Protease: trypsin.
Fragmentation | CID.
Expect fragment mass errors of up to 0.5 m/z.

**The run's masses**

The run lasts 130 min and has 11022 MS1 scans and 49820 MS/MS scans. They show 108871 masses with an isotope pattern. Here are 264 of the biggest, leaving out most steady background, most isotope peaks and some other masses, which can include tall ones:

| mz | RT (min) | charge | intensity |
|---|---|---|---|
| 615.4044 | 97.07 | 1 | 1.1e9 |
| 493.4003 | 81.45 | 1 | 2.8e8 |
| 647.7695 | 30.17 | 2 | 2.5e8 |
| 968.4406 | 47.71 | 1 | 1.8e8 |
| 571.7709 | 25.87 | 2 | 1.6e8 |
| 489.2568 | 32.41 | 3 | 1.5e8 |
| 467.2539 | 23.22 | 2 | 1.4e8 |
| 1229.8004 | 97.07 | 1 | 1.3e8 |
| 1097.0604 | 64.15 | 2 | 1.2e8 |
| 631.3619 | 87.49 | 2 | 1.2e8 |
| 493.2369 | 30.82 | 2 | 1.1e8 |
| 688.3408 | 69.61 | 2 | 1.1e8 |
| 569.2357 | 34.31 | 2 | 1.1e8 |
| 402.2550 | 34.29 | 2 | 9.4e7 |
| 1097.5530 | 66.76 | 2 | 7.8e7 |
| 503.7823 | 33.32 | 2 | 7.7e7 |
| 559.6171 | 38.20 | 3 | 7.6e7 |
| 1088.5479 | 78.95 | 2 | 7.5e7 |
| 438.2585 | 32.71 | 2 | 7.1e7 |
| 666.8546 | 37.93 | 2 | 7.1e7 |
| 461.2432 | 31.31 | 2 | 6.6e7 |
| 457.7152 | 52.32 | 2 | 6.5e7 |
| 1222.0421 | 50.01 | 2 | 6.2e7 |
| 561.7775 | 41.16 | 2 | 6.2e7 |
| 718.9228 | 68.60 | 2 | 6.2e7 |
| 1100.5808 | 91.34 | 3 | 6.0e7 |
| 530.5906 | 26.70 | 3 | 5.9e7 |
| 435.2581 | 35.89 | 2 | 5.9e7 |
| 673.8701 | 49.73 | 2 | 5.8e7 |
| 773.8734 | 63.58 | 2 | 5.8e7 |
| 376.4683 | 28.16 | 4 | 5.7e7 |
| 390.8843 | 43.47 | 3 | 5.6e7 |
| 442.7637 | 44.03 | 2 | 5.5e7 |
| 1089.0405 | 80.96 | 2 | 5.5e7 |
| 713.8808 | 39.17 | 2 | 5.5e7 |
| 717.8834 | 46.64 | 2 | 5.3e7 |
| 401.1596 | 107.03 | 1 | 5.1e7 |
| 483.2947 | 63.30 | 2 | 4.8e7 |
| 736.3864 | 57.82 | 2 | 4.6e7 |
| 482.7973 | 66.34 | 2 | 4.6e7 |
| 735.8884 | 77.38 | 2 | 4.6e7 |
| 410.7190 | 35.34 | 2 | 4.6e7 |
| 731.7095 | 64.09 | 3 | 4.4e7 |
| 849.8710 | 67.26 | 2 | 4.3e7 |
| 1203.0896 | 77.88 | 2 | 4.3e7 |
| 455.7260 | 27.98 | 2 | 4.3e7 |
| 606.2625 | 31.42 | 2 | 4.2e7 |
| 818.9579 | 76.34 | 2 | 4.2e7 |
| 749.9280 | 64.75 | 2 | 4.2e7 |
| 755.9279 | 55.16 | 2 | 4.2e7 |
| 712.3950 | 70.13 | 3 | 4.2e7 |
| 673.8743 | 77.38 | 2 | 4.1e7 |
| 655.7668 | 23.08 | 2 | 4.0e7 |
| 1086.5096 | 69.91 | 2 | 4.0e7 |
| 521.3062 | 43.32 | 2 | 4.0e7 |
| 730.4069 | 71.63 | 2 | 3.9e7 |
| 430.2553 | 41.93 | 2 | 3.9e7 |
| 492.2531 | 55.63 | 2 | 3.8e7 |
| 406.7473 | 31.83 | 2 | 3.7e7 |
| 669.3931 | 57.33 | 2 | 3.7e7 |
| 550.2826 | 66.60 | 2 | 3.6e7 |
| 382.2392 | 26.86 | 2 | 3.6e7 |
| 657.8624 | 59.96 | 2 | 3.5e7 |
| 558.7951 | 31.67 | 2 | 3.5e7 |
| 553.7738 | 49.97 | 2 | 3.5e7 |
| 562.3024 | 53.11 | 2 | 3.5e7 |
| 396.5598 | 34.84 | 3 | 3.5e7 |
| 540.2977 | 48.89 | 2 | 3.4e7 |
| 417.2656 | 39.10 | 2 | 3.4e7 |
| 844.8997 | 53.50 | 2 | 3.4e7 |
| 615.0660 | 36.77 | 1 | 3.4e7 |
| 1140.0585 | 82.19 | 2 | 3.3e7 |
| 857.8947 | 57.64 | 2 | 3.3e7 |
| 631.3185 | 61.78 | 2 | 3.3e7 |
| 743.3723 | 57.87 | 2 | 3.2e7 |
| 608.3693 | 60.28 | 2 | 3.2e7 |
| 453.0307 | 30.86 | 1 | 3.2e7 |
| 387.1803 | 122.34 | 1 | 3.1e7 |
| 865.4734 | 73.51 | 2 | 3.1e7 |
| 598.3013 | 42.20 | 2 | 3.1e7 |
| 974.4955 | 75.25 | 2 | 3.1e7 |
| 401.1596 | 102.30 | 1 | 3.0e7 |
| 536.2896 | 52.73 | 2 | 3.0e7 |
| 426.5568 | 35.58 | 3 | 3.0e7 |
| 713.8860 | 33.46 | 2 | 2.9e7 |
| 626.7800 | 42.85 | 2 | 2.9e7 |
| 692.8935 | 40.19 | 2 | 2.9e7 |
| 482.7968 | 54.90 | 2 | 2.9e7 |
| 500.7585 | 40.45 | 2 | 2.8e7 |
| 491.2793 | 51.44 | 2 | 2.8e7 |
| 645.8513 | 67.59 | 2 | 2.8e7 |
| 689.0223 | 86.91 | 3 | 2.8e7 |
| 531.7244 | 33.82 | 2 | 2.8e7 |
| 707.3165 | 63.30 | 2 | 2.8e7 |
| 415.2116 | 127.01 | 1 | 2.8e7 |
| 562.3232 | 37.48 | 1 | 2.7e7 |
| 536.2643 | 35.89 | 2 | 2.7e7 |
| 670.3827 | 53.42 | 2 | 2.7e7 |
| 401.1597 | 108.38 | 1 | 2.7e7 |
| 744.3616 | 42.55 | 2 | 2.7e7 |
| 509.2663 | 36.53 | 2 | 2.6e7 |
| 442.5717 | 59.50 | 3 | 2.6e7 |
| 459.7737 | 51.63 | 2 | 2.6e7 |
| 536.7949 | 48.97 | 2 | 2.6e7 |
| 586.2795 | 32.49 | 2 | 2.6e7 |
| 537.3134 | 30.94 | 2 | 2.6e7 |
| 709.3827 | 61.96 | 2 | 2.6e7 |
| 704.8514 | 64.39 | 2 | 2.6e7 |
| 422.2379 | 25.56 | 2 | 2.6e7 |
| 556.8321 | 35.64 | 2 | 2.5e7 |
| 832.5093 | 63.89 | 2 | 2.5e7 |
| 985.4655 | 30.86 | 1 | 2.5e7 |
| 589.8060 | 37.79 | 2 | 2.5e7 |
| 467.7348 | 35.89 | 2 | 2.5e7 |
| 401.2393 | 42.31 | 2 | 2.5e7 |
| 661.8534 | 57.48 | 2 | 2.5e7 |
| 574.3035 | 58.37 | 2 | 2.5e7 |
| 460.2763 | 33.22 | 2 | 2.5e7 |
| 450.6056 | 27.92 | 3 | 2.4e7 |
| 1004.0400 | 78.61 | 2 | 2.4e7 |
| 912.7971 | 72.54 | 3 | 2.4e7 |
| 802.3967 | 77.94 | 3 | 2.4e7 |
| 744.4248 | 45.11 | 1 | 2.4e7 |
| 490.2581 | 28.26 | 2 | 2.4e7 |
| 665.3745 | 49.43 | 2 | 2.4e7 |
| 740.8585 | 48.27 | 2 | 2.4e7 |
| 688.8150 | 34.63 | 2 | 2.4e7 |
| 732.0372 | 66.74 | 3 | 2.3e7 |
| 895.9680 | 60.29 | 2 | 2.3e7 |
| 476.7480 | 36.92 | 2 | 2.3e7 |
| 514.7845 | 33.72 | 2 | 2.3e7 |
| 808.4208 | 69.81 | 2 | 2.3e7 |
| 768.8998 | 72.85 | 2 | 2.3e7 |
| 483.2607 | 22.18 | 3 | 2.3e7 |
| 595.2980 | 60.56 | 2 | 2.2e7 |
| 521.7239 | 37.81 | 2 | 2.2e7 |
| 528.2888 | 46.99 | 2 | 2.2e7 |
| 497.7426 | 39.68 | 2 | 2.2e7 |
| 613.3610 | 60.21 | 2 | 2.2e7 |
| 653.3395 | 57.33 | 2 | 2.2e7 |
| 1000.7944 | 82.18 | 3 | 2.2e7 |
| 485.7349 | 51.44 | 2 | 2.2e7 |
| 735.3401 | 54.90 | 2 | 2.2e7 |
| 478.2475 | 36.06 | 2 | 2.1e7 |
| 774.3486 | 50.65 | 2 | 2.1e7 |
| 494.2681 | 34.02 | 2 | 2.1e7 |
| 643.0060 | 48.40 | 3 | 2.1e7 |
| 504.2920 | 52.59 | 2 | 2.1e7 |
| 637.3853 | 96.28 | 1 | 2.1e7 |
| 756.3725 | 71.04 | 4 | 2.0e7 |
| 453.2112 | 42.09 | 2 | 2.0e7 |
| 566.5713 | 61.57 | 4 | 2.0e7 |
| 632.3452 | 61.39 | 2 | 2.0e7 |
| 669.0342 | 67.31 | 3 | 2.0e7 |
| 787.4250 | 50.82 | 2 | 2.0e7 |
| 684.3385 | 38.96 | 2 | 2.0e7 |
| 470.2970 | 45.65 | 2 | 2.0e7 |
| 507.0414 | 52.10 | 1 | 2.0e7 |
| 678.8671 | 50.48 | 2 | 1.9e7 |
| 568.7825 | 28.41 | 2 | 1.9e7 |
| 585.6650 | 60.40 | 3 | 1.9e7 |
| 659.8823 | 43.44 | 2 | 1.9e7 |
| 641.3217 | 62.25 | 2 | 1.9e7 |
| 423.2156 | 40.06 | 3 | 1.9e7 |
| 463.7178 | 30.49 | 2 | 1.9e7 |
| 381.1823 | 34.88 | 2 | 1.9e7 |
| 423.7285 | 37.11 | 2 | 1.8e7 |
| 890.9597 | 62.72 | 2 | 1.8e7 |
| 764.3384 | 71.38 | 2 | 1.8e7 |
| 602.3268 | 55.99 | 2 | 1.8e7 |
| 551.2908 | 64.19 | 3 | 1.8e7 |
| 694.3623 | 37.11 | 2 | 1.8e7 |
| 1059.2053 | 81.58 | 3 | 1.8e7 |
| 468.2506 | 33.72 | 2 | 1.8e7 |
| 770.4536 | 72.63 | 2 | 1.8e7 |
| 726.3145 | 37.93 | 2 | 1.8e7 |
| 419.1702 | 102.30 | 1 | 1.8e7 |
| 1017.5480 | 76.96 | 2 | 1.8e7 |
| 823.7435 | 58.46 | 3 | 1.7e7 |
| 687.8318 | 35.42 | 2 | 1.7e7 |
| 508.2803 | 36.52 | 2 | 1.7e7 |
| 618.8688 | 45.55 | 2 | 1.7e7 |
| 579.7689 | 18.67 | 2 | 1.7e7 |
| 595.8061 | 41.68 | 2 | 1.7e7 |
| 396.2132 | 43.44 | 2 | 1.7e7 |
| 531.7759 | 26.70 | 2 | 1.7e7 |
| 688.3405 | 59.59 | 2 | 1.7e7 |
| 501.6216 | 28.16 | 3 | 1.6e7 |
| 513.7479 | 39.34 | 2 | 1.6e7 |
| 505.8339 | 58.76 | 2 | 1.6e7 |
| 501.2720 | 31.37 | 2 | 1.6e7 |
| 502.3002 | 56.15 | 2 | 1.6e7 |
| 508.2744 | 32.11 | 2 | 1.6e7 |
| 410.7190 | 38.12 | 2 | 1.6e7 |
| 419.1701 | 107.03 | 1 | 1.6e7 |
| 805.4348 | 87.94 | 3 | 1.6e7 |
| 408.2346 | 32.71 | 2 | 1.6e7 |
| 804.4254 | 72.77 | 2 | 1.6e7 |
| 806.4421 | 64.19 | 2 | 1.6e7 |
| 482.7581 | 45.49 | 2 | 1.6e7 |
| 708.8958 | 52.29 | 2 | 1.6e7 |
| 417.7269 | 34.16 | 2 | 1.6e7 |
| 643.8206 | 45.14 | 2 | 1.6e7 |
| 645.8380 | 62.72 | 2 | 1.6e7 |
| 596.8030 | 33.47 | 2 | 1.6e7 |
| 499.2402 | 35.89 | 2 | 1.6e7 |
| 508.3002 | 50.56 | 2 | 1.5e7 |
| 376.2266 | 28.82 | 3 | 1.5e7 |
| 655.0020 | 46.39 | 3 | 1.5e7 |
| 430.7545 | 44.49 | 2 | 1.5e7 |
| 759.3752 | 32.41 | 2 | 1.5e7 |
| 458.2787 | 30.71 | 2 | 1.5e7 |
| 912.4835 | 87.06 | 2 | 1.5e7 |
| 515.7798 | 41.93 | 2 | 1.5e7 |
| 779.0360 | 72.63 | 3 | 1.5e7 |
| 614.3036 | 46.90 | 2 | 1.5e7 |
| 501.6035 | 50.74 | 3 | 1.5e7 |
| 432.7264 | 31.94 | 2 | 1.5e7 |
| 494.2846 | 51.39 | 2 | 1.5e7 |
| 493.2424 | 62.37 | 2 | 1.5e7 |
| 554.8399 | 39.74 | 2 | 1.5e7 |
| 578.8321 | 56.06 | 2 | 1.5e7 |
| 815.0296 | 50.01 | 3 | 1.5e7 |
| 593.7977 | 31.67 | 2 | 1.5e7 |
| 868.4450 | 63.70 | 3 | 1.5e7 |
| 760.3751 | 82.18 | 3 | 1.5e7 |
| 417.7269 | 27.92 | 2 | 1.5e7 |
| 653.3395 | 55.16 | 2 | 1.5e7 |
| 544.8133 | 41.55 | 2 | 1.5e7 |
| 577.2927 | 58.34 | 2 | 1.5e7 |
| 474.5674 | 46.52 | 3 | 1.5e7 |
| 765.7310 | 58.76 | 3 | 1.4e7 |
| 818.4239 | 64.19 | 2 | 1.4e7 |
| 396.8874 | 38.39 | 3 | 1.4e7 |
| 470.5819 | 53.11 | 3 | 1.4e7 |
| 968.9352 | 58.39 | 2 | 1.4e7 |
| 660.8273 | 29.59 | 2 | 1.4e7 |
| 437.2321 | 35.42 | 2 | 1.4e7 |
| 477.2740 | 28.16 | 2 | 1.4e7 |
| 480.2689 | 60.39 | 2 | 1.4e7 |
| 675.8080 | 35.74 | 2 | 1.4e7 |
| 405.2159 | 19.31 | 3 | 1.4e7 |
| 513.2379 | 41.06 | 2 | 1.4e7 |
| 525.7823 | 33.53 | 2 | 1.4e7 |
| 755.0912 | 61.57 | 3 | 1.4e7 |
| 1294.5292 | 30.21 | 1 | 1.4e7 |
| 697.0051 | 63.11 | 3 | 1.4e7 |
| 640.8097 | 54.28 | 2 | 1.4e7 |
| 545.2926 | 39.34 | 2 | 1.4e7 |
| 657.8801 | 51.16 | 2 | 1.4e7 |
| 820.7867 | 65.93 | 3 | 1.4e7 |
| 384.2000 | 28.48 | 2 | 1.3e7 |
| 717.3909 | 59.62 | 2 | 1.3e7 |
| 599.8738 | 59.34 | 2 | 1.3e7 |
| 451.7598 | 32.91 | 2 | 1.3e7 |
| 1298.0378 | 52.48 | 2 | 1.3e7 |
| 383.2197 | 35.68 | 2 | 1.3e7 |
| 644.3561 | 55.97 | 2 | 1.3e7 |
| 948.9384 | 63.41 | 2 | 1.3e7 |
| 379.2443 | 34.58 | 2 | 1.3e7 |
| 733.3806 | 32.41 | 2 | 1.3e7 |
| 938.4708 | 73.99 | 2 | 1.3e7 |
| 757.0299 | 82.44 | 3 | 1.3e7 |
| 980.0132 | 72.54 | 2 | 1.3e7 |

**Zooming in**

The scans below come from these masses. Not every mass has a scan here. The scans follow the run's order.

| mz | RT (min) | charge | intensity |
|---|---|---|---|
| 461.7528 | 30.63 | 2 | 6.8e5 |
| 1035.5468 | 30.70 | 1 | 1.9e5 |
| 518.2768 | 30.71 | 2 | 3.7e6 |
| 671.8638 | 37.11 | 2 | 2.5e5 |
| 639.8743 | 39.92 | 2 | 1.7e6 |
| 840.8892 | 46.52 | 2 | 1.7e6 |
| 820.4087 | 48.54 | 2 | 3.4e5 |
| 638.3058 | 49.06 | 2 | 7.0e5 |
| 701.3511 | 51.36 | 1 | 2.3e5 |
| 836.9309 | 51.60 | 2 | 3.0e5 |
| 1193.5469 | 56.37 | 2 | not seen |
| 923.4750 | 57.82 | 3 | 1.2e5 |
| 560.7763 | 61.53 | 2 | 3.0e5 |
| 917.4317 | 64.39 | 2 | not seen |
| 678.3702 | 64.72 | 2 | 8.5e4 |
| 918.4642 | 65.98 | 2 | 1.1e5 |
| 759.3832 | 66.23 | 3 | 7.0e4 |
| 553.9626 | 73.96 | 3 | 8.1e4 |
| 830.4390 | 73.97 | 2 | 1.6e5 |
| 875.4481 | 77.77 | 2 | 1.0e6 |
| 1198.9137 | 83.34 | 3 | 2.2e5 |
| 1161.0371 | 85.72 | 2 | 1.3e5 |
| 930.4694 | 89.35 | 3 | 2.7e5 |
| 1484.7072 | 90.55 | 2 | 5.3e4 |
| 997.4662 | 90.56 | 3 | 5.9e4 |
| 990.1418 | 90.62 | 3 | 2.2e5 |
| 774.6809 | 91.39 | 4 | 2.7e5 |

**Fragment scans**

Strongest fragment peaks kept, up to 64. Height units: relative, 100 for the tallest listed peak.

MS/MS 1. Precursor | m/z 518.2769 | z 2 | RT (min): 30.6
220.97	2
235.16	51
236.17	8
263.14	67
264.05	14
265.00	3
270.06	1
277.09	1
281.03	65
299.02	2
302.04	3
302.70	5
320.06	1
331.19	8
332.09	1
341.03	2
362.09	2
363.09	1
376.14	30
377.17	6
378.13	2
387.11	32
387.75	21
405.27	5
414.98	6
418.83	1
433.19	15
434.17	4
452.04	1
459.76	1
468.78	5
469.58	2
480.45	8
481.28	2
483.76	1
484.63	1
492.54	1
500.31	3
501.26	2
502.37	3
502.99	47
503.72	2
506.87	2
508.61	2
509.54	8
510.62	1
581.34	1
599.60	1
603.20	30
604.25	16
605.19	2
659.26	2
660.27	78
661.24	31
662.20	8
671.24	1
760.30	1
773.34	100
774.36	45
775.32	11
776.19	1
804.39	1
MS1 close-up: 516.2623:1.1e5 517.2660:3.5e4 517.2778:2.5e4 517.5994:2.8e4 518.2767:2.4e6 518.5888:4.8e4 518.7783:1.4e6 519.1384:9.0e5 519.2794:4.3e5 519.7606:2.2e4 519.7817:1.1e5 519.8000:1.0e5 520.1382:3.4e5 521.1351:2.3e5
Fragment assignments: 377.17 = y3 | 603.20 = y5 | 660.27 = y6 | 773.34 = y7 | 387.11 = y7²⁺ | 468.78 = y8²⁺ | 263.14 = b2 | 376.14 = b3 | 433.19 = b4 | 659.26 = b6 | 235.16 = a2 | 405.27 = a4 | 378.13 = y3 13C | 434.17 = b4 13C | 604.25 = y5 13C | 661.24 = y6 13C | 774.36 = y7 13C
Top candidate: VYLGPETTR
Conf.: 90%

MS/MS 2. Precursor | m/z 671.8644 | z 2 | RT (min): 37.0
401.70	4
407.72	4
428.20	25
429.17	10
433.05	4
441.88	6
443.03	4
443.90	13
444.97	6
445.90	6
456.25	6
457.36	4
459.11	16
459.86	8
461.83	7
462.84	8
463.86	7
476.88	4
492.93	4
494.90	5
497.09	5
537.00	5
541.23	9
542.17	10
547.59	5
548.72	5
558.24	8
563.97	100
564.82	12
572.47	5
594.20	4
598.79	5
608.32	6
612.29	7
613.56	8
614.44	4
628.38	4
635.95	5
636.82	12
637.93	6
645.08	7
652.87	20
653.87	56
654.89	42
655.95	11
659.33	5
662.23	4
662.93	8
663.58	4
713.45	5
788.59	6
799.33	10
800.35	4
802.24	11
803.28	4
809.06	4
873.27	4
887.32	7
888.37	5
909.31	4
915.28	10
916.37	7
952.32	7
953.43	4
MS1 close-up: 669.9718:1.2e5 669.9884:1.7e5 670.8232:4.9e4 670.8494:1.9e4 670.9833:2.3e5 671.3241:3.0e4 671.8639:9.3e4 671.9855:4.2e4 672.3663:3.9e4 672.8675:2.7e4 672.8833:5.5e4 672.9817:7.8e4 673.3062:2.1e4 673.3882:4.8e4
Fragment assignments: 428.20 = y4 | 541.23 = y5 | 612.29 = y6 | 563.97 = y12²⁺ | 802.24 = b9 | 915.28 = b10 | 662.93 = precursor-H2O²⁺ | 803.28 = b9 13C | 916.37 = b10 13C
Top candidate: SEPAASSTALPAIK
Conf.: 99%

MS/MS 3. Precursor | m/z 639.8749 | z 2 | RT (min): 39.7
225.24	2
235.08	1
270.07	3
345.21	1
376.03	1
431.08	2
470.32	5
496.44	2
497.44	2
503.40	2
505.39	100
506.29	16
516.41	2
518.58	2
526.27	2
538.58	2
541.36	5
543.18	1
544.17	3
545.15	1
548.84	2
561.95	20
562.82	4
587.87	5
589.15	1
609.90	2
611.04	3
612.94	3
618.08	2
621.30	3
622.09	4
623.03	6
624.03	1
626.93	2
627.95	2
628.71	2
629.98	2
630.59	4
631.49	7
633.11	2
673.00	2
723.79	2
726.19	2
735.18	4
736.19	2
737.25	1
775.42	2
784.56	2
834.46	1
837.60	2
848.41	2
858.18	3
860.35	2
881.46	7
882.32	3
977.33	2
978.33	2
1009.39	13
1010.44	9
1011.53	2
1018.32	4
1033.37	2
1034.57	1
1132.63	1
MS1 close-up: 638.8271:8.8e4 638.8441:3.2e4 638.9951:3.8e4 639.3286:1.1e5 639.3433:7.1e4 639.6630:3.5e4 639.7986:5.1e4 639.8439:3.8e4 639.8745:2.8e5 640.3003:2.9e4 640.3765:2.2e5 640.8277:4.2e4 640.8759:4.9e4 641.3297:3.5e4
Fragment assignments: 541.36 = y5 | 1009.39 = y9 | 505.39 = y9²⁺ | 561.95 = y10²⁺ | 270.07 = b3 | 1033.37 = b10 | 1010.44 = y9 13C
Top candidate: GVLPENQPVVVK
Conf.: 99%

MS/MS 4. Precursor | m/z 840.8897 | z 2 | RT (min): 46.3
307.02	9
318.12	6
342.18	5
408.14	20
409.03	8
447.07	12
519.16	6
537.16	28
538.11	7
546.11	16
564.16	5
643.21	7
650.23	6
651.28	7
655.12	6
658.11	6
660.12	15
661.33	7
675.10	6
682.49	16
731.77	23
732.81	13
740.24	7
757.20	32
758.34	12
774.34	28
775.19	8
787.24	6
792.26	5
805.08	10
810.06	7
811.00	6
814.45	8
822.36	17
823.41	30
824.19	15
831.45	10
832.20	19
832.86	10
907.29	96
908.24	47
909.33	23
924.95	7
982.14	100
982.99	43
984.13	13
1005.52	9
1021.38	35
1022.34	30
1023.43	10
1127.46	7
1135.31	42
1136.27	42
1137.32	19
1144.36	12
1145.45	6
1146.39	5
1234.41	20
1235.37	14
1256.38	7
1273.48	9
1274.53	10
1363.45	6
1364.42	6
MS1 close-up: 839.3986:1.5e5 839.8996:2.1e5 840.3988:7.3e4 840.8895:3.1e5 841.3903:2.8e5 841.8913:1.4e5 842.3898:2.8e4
Fragment assignments: 307.02 = y2 | 408.14 = y3 | 537.16 = y4 | 650.23 = y5 | 907.29 = y7 | 1021.38 = y8 | 1135.31 = y9 | 1234.41 = y10 | 1363.45 = y11 | 682.49 = y11²⁺ | 731.77 = y12²⁺ | 318.12 = b3 | 447.07 = b4 | 546.11 = b5 | 660.12 = b6 | 774.34 = b7 | 1144.36 = b10 | 1273.48 = b11 | 519.16 = y4-H2O | 792.26 = y6-H2O | 643.21 = b6-NH3 | 757.20 = b7-NH3 | 1127.46 = b10-NH3 | 1256.38 = b11-NH3 | 538.11 = y4 13C | 758.34 = b7-NH3 13C | 775.19 = b7 13C | 908.24 = y7 13C | 1145.45 = b10 13C | 1235.37 = y10 13C | 1364.42 = y11 13C
Top candidate: FAVEVNNPC(cam)LETC(cam)K
Conf.: 99%

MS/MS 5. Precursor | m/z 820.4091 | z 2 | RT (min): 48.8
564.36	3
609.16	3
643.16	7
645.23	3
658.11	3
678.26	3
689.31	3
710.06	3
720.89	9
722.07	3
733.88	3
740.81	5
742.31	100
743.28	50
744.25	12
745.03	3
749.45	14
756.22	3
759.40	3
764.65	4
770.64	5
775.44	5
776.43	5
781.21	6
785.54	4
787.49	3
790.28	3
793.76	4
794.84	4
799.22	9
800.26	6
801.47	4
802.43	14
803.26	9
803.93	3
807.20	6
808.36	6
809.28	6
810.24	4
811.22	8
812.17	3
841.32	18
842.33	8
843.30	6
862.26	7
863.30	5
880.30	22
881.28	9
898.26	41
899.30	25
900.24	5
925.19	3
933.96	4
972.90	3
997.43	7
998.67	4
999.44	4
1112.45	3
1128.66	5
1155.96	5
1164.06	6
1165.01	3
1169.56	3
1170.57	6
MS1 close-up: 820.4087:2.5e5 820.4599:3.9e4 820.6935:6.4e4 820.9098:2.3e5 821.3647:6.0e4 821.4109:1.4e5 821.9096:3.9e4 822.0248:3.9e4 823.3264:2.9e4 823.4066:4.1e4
Fragment assignments: 645.23 = y5 | 742.31 = y6 | 841.32 = y7 | 997.43 = y9 | 1112.45 = y10 | 1169.56 = y11 | 720.89 = y14²⁺ | 749.45 = y15²⁺ | 643.16 = b8 | 799.22 = b10 | 898.26 = b11 | 781.21 = b10-H2O | 880.30 = b11-H2O | 811.22 = precursor-H2O²⁺ | 743.28 = y6 13C | 842.33 = y7 13C | 899.30 = b11 13C
Top candidate: AAGPSSGN(deam)GVVPPEMLR
Conf.: 98%

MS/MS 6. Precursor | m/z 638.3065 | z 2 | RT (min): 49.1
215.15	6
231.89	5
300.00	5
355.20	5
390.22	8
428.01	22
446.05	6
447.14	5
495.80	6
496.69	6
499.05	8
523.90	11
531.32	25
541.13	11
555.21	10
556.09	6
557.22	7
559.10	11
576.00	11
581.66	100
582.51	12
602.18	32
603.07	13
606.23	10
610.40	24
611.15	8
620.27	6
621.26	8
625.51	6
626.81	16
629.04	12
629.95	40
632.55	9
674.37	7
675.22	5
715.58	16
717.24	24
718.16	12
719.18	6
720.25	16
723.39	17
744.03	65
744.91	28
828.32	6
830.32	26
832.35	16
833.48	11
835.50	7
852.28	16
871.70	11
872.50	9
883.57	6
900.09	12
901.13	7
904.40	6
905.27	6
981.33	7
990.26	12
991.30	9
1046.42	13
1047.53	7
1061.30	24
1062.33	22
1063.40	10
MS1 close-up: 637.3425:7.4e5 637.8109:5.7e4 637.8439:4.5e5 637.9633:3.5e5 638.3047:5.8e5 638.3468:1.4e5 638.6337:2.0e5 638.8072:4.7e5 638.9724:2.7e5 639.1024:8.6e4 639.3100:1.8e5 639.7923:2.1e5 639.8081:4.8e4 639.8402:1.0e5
Fragment assignments: 390.22 = y3 | 602.18 = y5 | 717.24 = y6 | 830.32 = y7 | 990.26 = y8 | 495.80 = y8²⁺ | 1061.30 = y9 | 531.32 = y9²⁺ | 581.66 = y10²⁺ | 215.15 = b2 | 446.05 = b4 | 559.10 = b5 | 428.01 = b4-H2O | 541.13 = b5-H2O | 603.07 = y5 13C | 718.16 = y6 13C | 991.30 = y8 13C
Top candidate: ITAC(cam)LDPDGWK
Conf.: 90%

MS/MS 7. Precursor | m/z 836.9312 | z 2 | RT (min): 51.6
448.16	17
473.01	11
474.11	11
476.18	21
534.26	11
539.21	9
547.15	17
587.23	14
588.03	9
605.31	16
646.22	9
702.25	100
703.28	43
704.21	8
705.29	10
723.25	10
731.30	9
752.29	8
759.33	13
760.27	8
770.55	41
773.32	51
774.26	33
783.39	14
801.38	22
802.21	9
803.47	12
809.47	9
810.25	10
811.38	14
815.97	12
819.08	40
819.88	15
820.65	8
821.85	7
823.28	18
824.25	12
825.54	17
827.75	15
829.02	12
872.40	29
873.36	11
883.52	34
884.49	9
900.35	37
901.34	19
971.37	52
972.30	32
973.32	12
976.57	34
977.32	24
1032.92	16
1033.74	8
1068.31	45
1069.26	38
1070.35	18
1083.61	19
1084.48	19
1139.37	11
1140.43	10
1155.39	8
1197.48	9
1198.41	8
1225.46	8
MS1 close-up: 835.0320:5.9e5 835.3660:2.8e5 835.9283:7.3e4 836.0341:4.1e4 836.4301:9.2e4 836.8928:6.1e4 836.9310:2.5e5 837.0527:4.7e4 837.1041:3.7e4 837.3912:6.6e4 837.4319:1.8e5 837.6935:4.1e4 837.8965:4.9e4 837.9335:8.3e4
Fragment assignments: 476.18 = y4 | 605.31 = y5 | 702.25 = y6 | 773.32 = y7 | 872.40 = y8 | 752.29 = y14²⁺ | 801.38 = b8 | 900.35 = b9 | 971.37 = b10 | 1197.48 = b12 | 587.23 = y5-H2O | 1084.48 = y10-H2O | 783.39 = b8-H2O | 827.75 = precursor-H2O²⁺ | 703.28 = y6 13C | 774.26 = y7 13C | 802.21 = b8 13C | 873.36 = y8 13C | 901.34 = b9 13C | 972.30 = b10 13C | 1198.41 = b12 13C
Top candidate: VAVVDSTEVAPEPFGR
Conf.: 90%

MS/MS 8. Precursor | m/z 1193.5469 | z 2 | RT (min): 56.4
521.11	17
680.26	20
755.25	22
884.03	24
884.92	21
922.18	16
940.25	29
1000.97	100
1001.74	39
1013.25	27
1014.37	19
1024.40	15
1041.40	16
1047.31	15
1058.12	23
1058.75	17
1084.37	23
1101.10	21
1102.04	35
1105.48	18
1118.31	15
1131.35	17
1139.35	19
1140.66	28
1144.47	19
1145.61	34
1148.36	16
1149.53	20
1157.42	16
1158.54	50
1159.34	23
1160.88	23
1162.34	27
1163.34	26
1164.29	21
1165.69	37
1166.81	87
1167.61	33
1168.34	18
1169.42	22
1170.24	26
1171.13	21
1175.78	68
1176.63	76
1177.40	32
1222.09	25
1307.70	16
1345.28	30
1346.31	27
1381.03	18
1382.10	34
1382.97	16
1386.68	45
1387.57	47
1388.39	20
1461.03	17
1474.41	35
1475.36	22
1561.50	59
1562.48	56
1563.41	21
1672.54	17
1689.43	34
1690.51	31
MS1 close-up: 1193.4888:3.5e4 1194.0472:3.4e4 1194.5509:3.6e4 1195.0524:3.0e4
Fragment assignments: 521.11 = y4 | 755.25 = y6 | 1013.25 = y8 | 1084.37 = y9 | 1345.28 = y11 | 1474.41 = y12 | 1561.50 = y13 | 1689.43 = y14 | 1000.97 = y17²⁺ | 1041.40 = b10 | 1168.34 = y10-NH3 | 1672.54 = y14-NH3 | 680.26 = b7-NH3 | 1024.40 = b10-NH3 | 1014.37 = y8 13C | 1346.31 = y11 13C | 1475.36 = y12 13C | 1562.48 = y13 13C | 1690.51 = y14 13C
Top candidate: ALSNPTLQSEC(cam)TAEEAYTWSK
Conf.: 99%

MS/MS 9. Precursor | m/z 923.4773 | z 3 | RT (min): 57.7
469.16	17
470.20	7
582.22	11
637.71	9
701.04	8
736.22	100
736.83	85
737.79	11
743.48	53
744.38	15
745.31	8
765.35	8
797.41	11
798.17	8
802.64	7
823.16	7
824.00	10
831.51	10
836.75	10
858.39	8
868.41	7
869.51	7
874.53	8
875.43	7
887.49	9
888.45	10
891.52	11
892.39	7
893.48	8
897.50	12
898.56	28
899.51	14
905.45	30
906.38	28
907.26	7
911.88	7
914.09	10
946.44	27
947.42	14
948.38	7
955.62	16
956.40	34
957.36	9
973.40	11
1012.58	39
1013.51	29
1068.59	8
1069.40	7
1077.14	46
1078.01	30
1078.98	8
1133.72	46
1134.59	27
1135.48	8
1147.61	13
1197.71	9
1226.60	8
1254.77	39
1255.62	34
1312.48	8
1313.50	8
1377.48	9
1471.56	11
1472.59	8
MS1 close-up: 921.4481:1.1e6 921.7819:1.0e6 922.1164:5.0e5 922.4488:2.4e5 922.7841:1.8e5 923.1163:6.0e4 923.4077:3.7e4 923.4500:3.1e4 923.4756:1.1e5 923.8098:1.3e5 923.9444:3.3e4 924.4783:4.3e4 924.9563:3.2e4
Fragment assignments: 946.44 = y9 | 898.56 = y17²⁺ | 956.40 = y18²⁺ | 1012.58 = y19²⁺ | 1077.14 = y20²⁺ | 1133.72 = y21²⁺ | 1197.71 = y22²⁺ | 1226.60 = y23²⁺ | 1254.77 = y24²⁺ | 874.53 = y25³⁺ | 858.39 = b8 | 973.40 = b9 | 911.88 = b17²⁺ | 831.51 = y8-H2O | 1147.61 = a11 | 637.71 = y18³⁺ or y12²⁺ | 797.41 = y15²⁺ or b15²⁺ | 947.42 = y9 13C
Top candidate: FLGGQLELDSDGYVVTKPGTTQTSVR
Conf.: 90%

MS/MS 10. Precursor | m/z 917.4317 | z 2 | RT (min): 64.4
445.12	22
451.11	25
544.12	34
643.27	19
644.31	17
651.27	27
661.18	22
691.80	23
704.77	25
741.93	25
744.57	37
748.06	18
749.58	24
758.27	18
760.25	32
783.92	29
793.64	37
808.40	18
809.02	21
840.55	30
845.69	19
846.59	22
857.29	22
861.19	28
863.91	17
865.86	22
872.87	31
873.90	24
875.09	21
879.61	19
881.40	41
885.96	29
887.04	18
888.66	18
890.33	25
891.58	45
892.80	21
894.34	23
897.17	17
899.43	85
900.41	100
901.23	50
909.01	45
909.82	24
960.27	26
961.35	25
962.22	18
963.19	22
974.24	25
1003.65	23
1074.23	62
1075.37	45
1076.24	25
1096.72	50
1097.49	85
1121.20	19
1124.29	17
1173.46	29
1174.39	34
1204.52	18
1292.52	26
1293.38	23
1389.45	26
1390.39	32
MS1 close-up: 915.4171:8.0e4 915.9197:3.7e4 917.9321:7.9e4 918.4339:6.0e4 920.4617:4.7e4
Fragment assignments: 544.12 = y4 | 643.27 = y5 | 758.27 = y6 | 960.27 = y8 | 1074.23 = y9 | 1173.46 = y10 | 1389.45 = y12 | 445.12 = b4 | 661.18 = b6 | 760.25 = b7 | 857.29 = b8-NH3 | 1174.39 = b11-NH3 | 1075.37 = y9 13C
Top candidate: SPLFSEVNSDDVSYFK
Conf.: 99%

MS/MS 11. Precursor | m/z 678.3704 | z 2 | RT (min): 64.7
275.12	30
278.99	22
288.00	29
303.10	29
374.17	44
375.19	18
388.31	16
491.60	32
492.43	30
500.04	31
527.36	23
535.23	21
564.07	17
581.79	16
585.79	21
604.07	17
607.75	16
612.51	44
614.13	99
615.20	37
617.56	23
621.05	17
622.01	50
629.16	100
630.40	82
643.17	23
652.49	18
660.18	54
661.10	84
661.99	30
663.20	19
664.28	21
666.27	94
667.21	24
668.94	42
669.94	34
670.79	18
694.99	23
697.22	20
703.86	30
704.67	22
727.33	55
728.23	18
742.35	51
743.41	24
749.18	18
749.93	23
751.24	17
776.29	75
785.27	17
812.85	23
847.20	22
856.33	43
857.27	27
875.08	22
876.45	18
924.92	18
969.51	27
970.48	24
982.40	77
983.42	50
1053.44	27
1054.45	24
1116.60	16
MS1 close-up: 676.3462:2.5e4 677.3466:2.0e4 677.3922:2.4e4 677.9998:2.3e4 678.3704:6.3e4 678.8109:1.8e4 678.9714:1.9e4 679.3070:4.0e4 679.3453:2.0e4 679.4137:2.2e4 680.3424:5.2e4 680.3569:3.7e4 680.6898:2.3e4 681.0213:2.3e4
Fragment assignments: 614.13 = y6 | 727.33 = y7 | 856.33 = y8 | 969.51 = y9 | 500.04 = b5 | 629.16 = b6 | 742.35 = b7 | 288.00 = b3 or y2 | 668.94 = precursor-H2O²⁺ | 615.20 = y6 13C | 728.23 = y7 13C | 743.41 = b7 13C | 857.27 = y8 13C
Top candidate: MGVVLELPDGGLR
Conf.: 99%

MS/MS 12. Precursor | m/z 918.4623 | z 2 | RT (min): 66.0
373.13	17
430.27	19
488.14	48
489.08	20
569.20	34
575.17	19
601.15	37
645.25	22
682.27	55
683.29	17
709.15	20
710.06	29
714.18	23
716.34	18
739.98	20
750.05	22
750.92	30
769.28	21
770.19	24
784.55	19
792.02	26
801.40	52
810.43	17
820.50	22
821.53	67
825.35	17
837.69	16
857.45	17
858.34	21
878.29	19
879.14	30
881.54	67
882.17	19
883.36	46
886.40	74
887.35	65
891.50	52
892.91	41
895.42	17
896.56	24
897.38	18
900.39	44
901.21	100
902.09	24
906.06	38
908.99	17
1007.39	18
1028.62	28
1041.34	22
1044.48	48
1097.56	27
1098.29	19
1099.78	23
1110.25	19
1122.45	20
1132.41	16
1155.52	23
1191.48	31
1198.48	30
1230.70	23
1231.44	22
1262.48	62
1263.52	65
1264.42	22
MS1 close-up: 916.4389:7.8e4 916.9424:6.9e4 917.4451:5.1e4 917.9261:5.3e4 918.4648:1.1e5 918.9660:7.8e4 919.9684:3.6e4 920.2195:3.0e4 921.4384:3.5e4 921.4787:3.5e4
Fragment assignments: 373.13 = y3 | 488.14 = y4 | 601.15 = y5 | 714.18 = y6 | 801.40 = y7 | 1044.48 = y9 | 1191.48 = y10 | 1262.48 = y11 | 883.36 = y15²⁺ | 645.25 = b6 | 1122.45 = b10 | 878.29 = a8 | 489.08 = y4 13C
Top candidate: APEYLAM(ox)NESLLDVVR
Conf.: 99%

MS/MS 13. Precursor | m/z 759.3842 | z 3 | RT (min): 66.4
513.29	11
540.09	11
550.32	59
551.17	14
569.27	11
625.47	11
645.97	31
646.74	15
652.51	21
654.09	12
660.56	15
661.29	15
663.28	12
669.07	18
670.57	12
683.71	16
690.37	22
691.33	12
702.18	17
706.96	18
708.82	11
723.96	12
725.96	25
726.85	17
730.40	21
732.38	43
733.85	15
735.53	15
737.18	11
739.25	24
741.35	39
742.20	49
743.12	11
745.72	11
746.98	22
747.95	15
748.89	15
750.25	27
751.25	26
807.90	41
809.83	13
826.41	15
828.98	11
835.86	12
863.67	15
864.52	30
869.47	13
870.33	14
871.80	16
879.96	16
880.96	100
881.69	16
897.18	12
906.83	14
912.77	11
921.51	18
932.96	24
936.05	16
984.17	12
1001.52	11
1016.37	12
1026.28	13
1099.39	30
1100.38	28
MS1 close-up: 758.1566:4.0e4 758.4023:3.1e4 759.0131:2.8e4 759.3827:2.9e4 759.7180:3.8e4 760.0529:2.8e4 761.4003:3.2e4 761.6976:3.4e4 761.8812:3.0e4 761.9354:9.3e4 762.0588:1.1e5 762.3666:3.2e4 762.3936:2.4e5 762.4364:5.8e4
Fragment assignments: 550.32 = y4 | 663.28 = y5 | 826.41 = y6 | 569.27 = b10²⁺ | 690.37 = b12²⁺ | 725.96 = b13²⁺ | 807.90 = b14²⁺ | 1001.52 = b17²⁺ | 660.56 = b6 or y16³⁺ | 921.51 = y15²⁺ or b16²⁺ | 551.17 = y4 13C
Top candidate: IIAHPQYSNLLEAYLDC(cam)QK
Conf.: 99%

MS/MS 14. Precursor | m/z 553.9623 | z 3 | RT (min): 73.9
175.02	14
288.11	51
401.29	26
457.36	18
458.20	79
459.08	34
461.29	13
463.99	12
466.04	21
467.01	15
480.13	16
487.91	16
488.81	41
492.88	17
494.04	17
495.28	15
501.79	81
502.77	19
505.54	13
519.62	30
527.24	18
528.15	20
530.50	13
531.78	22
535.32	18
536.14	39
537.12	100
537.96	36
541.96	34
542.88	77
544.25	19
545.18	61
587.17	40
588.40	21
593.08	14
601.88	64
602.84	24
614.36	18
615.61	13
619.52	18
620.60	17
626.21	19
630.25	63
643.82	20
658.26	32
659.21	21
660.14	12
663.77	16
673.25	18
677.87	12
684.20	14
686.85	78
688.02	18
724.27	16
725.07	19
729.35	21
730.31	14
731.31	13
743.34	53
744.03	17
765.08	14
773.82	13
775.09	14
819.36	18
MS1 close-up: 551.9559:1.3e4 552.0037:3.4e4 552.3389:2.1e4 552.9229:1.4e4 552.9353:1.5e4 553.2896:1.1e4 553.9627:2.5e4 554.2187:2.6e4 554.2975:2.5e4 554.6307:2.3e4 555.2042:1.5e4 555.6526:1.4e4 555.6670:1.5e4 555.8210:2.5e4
Fragment assignments: 175.02 = y1 | 288.11 = y2 | 401.29 = y3 | 458.20 = y4 | 587.17 = y5 | 658.26 = y6 | 729.35 = y7 | 480.13 = y9²⁺ | 466.04 = b9²⁺ | 501.79 = b10²⁺ | 537.12 = b11²⁺ | 601.88 = b12²⁺ | 686.85 = b14²⁺ | 743.34 = b15²⁺ | 684.20 = b7-NH3 | 677.87 = b14-H2O²⁺ | 630.25 = b6 or b13²⁺
Top candidate: QAVLMSATEAAEGLLR
Conf.: 99%

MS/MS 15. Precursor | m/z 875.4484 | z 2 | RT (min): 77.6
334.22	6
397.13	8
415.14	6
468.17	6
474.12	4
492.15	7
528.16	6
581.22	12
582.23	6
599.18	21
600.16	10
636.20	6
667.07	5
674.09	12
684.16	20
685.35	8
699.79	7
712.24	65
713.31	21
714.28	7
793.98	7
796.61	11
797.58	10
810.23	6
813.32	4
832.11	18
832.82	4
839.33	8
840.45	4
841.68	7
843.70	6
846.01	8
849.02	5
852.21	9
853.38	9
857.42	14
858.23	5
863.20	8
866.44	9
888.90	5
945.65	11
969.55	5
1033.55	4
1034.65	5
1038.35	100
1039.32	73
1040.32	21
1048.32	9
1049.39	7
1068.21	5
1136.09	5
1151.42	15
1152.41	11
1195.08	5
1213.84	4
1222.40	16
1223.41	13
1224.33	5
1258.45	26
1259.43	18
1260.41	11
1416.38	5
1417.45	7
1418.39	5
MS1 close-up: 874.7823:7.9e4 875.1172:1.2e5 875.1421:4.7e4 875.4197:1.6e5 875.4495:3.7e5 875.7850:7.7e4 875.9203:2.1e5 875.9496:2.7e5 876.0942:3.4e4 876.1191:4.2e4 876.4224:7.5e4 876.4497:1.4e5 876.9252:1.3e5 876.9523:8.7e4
Fragment assignments: 1038.35 = y10 | 1151.42 = y11 | 1222.40 = y12 | 415.14 = b3 | 528.16 = b4 | 599.18 = b5 | 712.24 = b6 | 1417.45 = b13 | 397.13 = b3-H2O | 581.22 = b5-H2O | 866.44 = precursor-H2O²⁺ | 582.23 = b5-H2O 13C | 600.16 = b5 13C | 713.31 = b6 13C | 1039.32 = y10 13C | 1152.41 = y11 13C | 1223.41 = y12 13C | 1418.39 = b13 13C
Top candidate: MPWLAIPFSDSATVSK
Conf.: 90%

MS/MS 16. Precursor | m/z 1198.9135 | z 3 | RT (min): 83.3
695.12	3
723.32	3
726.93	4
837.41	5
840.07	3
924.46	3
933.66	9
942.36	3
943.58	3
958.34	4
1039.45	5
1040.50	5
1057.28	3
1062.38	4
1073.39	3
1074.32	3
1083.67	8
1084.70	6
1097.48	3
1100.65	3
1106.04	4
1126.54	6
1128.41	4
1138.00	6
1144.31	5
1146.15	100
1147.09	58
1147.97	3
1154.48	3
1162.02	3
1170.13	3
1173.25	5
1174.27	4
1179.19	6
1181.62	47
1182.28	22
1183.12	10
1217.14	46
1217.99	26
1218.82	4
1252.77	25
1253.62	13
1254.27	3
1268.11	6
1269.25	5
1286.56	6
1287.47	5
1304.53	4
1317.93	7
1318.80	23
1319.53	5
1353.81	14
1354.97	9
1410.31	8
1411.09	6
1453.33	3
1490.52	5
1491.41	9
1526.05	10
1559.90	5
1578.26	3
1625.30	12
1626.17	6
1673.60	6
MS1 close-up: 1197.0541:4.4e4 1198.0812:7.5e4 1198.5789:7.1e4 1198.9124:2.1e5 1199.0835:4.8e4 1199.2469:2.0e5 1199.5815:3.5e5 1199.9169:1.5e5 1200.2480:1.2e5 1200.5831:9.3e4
Fragment assignments: 1126.54 = y9 | 933.66 = y16²⁺ | 1146.15 = y20²⁺ | 1181.62 = y21²⁺ | 1217.14 = y22²⁺ | 1252.77 = y23²⁺ | 1353.81 = y25²⁺ | 1410.31 = y26²⁺ | 1490.52 = y27²⁺ | 1526.05 = y28²⁺ | 1304.53 = b14 | 1286.56 = b14-H2O | 1287.47 = b14-H2O 13C
Top candidate: SASTPTAC(cam)LAMAAAPDNVNSVLNVIANMQQQNHR
Conf.: 90%

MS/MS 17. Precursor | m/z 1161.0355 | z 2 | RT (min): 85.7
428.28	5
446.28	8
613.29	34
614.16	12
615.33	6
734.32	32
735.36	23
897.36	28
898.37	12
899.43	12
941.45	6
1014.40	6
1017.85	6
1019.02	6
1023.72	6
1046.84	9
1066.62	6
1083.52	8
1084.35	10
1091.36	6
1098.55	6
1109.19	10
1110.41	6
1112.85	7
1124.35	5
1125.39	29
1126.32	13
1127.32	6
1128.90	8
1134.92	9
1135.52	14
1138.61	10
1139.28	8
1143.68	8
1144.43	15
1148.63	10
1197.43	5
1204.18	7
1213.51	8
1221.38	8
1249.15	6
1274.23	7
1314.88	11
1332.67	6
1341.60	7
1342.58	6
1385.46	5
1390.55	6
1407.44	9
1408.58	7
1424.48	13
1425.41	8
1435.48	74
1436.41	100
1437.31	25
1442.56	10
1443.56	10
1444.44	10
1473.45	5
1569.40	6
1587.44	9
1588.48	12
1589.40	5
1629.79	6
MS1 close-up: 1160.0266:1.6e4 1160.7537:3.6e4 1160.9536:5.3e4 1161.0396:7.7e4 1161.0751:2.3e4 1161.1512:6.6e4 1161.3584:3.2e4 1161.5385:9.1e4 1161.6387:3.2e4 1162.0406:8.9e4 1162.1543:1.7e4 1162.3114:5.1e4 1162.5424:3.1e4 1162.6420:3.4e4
Fragment assignments: 734.32 = y6 | 897.36 = y7 | 1083.52 = y8 | 1341.60 = y10 | 1442.56 = y11 | 1046.84 = y16²⁺ | 1109.19 = b9 | 1424.48 = b11 | 1587.44 = b12 | 1091.36 = b9-H2O | 1569.40 = b12-H2O | 898.37 = y7 13C | 1342.58 = y10 13C | 1425.41 = b11 13C | 1443.56 = y11 13C
Top candidate: EVADYDWTEEWYPLYLTK
Conf.: 90%

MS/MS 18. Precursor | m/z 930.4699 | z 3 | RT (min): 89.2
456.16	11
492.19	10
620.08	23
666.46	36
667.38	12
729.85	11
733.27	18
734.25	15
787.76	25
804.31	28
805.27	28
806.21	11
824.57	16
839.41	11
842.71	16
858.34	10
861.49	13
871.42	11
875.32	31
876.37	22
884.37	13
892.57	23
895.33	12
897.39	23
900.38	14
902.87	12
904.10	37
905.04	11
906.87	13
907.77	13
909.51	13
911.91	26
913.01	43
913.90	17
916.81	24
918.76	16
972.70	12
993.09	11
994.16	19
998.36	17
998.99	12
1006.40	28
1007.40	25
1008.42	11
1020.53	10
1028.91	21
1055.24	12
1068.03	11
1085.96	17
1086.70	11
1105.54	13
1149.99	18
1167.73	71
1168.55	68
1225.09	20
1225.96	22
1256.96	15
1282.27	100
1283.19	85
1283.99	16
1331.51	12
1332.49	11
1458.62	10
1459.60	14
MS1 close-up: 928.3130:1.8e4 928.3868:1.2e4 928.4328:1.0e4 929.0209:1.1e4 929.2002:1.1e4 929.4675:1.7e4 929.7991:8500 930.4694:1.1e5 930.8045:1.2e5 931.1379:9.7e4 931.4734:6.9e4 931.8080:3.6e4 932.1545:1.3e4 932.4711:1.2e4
Fragment assignments: 492.19 = y4 | 620.08 = y5 | 733.27 = y6 | 804.31 = y7 | 875.32 = y8 | 1006.40 = y9 | 1105.54 = y10 | 1331.51 = y12 | 666.46 = y12²⁺ | 787.76 = y14²⁺ | 861.49 = y15²⁺ | 897.39 = y16²⁺ | 998.36 = y18²⁺ | 1167.73 = y21²⁺ | 1225.09 = y22²⁺ | 1282.27 = y23²⁺ | 456.16 = b4 | 1458.62 = b13 | 729.85 = b13²⁺ | 892.57 = b16²⁺ | 1028.91 = b19²⁺ | 1085.96 = b20²⁺ | 1149.99 = b21²⁺ | 858.34 = y8-NH3 | 876.37 = y8 13C | 1332.49 = y12 13C
Top candidate: ILNDPELMAAFKDPEVMAALQDVMK
Conf.: 99%

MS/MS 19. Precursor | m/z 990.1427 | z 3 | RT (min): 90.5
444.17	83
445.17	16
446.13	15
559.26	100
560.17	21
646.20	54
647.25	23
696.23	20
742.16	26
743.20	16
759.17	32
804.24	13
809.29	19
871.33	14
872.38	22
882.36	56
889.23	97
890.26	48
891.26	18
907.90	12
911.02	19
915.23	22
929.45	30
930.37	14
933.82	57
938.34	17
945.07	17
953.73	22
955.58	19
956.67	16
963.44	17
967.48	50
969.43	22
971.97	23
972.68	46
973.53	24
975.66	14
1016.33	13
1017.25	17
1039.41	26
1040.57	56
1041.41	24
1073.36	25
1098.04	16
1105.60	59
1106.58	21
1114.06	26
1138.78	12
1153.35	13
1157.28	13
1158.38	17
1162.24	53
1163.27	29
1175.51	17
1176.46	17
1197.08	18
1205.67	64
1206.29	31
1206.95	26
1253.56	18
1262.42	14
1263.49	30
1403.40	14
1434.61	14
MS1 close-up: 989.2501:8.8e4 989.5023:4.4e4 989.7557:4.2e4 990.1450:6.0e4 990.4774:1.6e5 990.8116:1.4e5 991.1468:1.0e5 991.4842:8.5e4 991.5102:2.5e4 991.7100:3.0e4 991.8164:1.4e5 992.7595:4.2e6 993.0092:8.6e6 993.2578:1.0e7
Fragment assignments: 444.17 = y4 | 559.26 = y5 | 646.20 = y6 | 872.38 = y8 | 929.45 = y9 | 1016.33 = y10 | 963.44 = y18²⁺ | 1040.57 = y20²⁺ | 1114.06 = y21²⁺ | 742.16 = b9 | 889.23 = b10 | 1157.28 = b13 | 1105.60 = b23²⁺ | 1162.24 = b24²⁺ | 1205.67 = b25²⁺ | 1263.49 = b26²⁺ | 871.33 = b10-H2O | 759.17 = y7 or b16²⁺ | 1434.61 = y14-H2O or y29²⁺ | 445.17 = y4 13C | 560.17 = y5 13C | 647.25 = y6 13C | 743.20 = b9 13C | 890.26 = b10 13C | 930.37 = y9 13C
Top candidate: TASGEPGAAFPGNPFDFSAMSGLLSDPSIK
Conf.: 90%

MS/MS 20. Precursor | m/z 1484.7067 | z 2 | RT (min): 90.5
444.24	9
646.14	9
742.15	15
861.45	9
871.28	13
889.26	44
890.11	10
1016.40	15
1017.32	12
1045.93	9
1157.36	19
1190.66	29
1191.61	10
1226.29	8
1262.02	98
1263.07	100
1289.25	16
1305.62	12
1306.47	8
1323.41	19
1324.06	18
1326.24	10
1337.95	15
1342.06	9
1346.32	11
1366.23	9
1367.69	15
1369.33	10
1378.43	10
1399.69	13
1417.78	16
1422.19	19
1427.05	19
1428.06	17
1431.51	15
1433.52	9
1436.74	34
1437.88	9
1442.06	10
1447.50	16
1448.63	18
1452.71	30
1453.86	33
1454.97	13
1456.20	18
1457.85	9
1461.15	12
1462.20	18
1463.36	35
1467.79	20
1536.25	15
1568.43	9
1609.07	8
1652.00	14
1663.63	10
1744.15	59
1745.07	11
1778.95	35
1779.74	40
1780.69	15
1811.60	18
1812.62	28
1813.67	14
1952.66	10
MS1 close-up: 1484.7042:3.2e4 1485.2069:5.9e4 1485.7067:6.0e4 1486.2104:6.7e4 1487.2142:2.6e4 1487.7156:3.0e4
Same neutral mass as scan 19, in a different charge state and at about the same time. Recurring here: scan 19's b9, b10, b13, y4, y6 and y10.
Fragment assignments: 444.24 = y4 | 646.14 = y6 | 1016.40 = y10 | 1305.62 = y13 | 1452.71 = y14 | 1811.60 = y17 | 1262.02 = y25²⁺ | 742.15 = b9 | 889.26 = b10 | 1157.36 = b13 | 1663.63 = b17 | 1952.66 = b20 | 871.28 = b10-H2O | 890.11 = b10 13C | 1306.47 = y13 13C | 1453.86 = y14 13C
Top candidate: TASGEPGAAFPGNPFDFSAMSGLLSDPSIK
Conf.: 90%

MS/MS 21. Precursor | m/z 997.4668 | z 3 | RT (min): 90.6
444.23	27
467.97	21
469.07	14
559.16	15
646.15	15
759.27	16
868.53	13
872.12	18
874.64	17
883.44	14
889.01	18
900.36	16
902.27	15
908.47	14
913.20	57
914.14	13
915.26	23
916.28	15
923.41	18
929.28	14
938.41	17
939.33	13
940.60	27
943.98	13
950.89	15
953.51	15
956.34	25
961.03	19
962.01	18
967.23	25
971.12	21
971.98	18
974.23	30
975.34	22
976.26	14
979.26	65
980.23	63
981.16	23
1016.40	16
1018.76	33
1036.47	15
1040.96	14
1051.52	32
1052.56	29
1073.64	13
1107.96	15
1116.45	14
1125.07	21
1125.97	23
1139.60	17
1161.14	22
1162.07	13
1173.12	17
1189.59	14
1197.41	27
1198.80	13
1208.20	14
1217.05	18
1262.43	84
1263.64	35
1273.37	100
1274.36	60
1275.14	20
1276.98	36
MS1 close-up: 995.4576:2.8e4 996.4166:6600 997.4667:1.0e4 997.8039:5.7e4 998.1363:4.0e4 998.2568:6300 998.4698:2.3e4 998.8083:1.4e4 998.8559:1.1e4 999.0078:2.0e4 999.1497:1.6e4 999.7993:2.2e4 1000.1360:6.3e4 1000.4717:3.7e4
Fragment assignments: 444.23 = y4 | 559.16 = y5 | 646.15 = y6 | 759.27 = y7 | 1016.40 = y10 | 1051.52 = y20²⁺ | 1125.07 = y21²⁺ | 1273.37 = y25²⁺ | 1173.12 = b24²⁺ | 1139.60 = b13-H2O | 979.26 = b20-H2O²⁺
Top candidate: TASGEPGAAFPGNPFDFSAMSGLLSDPSIK with a sodium ion in place of a proton (+21.982 Da) (unlocalised)
Conf.: 40%
Not ruled out: other (prob. 60%)

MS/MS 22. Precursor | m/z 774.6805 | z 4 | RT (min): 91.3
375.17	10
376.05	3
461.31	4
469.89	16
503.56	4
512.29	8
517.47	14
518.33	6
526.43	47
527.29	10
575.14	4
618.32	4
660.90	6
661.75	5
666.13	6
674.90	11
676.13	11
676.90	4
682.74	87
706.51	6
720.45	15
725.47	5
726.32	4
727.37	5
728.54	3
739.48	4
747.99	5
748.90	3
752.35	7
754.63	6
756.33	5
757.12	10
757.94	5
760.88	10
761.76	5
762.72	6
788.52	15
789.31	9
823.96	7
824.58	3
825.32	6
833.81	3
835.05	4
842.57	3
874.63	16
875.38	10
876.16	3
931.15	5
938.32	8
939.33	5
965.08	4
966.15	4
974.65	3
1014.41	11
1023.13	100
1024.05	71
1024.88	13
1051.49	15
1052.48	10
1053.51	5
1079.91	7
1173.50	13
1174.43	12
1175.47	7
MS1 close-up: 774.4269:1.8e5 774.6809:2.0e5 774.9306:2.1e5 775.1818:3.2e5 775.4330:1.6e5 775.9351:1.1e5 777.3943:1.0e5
Fragment assignments: 1014.41 = y8 | 823.96 = y14²⁺ | 874.63 = y15²⁺ | 1023.13 = y18²⁺ | 682.74 = y18³⁺ | 512.29 = b5 | 825.32 = b8 | 938.32 = b9 | 469.89 = b9²⁺ | 1051.49 = b10 | 526.43 = b10²⁺ | 674.90 = b13²⁺ | 725.47 = b14²⁺ | 760.88 = b15²⁺ | 842.57 = b16²⁺ | 788.52 = y13²⁺ or y6 | 939.33 = b9 13C | 1052.48 = b10 13C
Top candidate: GNRPSLSLLLPSLTAYNVGQLLAIYEHR
Conf.: 90%

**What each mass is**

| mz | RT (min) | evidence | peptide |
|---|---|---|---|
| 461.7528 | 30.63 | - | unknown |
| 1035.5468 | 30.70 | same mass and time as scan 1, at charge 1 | VYLGPETTR |
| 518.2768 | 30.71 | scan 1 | VYLGPETTR |
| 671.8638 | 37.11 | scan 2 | SEPAASSTALPAIK |
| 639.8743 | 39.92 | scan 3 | GVLPENQPVVVK |
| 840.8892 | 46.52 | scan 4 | FAVEVNNPC(cam)LETC(cam)K |
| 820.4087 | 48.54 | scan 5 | AAGPSSGN(deam)GVVPPEMLR |
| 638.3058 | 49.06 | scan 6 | ITAC(cam)LDPDGWK |
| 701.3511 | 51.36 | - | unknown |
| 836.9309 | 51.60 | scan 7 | VAVVDSTEVAPEPFGR |
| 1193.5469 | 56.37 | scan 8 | ALSNPTLQSEC(cam)TAEEAYTWSK |
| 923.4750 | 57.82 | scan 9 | FLGGQLELDSDGYVVTKPGTTQTSVR |
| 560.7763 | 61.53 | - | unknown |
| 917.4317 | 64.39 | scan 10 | SPLFSEVNSDDVSYFK |
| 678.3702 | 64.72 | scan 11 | MGVVLELPDGGLR |
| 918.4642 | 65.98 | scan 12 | APEYLAM(ox)NESLLDVVR |
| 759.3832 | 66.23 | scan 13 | IIAHPQYSNLLEAYLDC(cam)QK |
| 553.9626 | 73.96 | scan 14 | QAVLMSATEAAEGLLR |
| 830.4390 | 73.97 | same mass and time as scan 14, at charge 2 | QAVLMSATEAAEGLLR |
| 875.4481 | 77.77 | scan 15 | MPWLAIPFSDSATVSK |
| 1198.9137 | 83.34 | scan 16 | SASTPTAC(cam)LAMAAAPDNVNSVLNVIANMQQQNHR |
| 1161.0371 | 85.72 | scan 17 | EVADYDWTEEWYPLYLTK |
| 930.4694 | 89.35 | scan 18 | ILNDPELMAAFKDPEVMAALQDVMK |
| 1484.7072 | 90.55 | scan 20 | TASGEPGAAFPGNPFDFSAMSGLLSDPSIK |
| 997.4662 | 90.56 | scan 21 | TASGEPGAAFPGNPFDFSAMSGLLSDPSIK with a sodium ion in place of a proton (+21.982 Da) (unlocalised) (only a guess) |
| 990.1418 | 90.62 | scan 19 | TASGEPGAAFPGNPFDFSAMSGLLSDPSIK |
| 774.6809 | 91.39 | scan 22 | GNRPSLSLLLPSLTAYNVGQLLAIYEHR |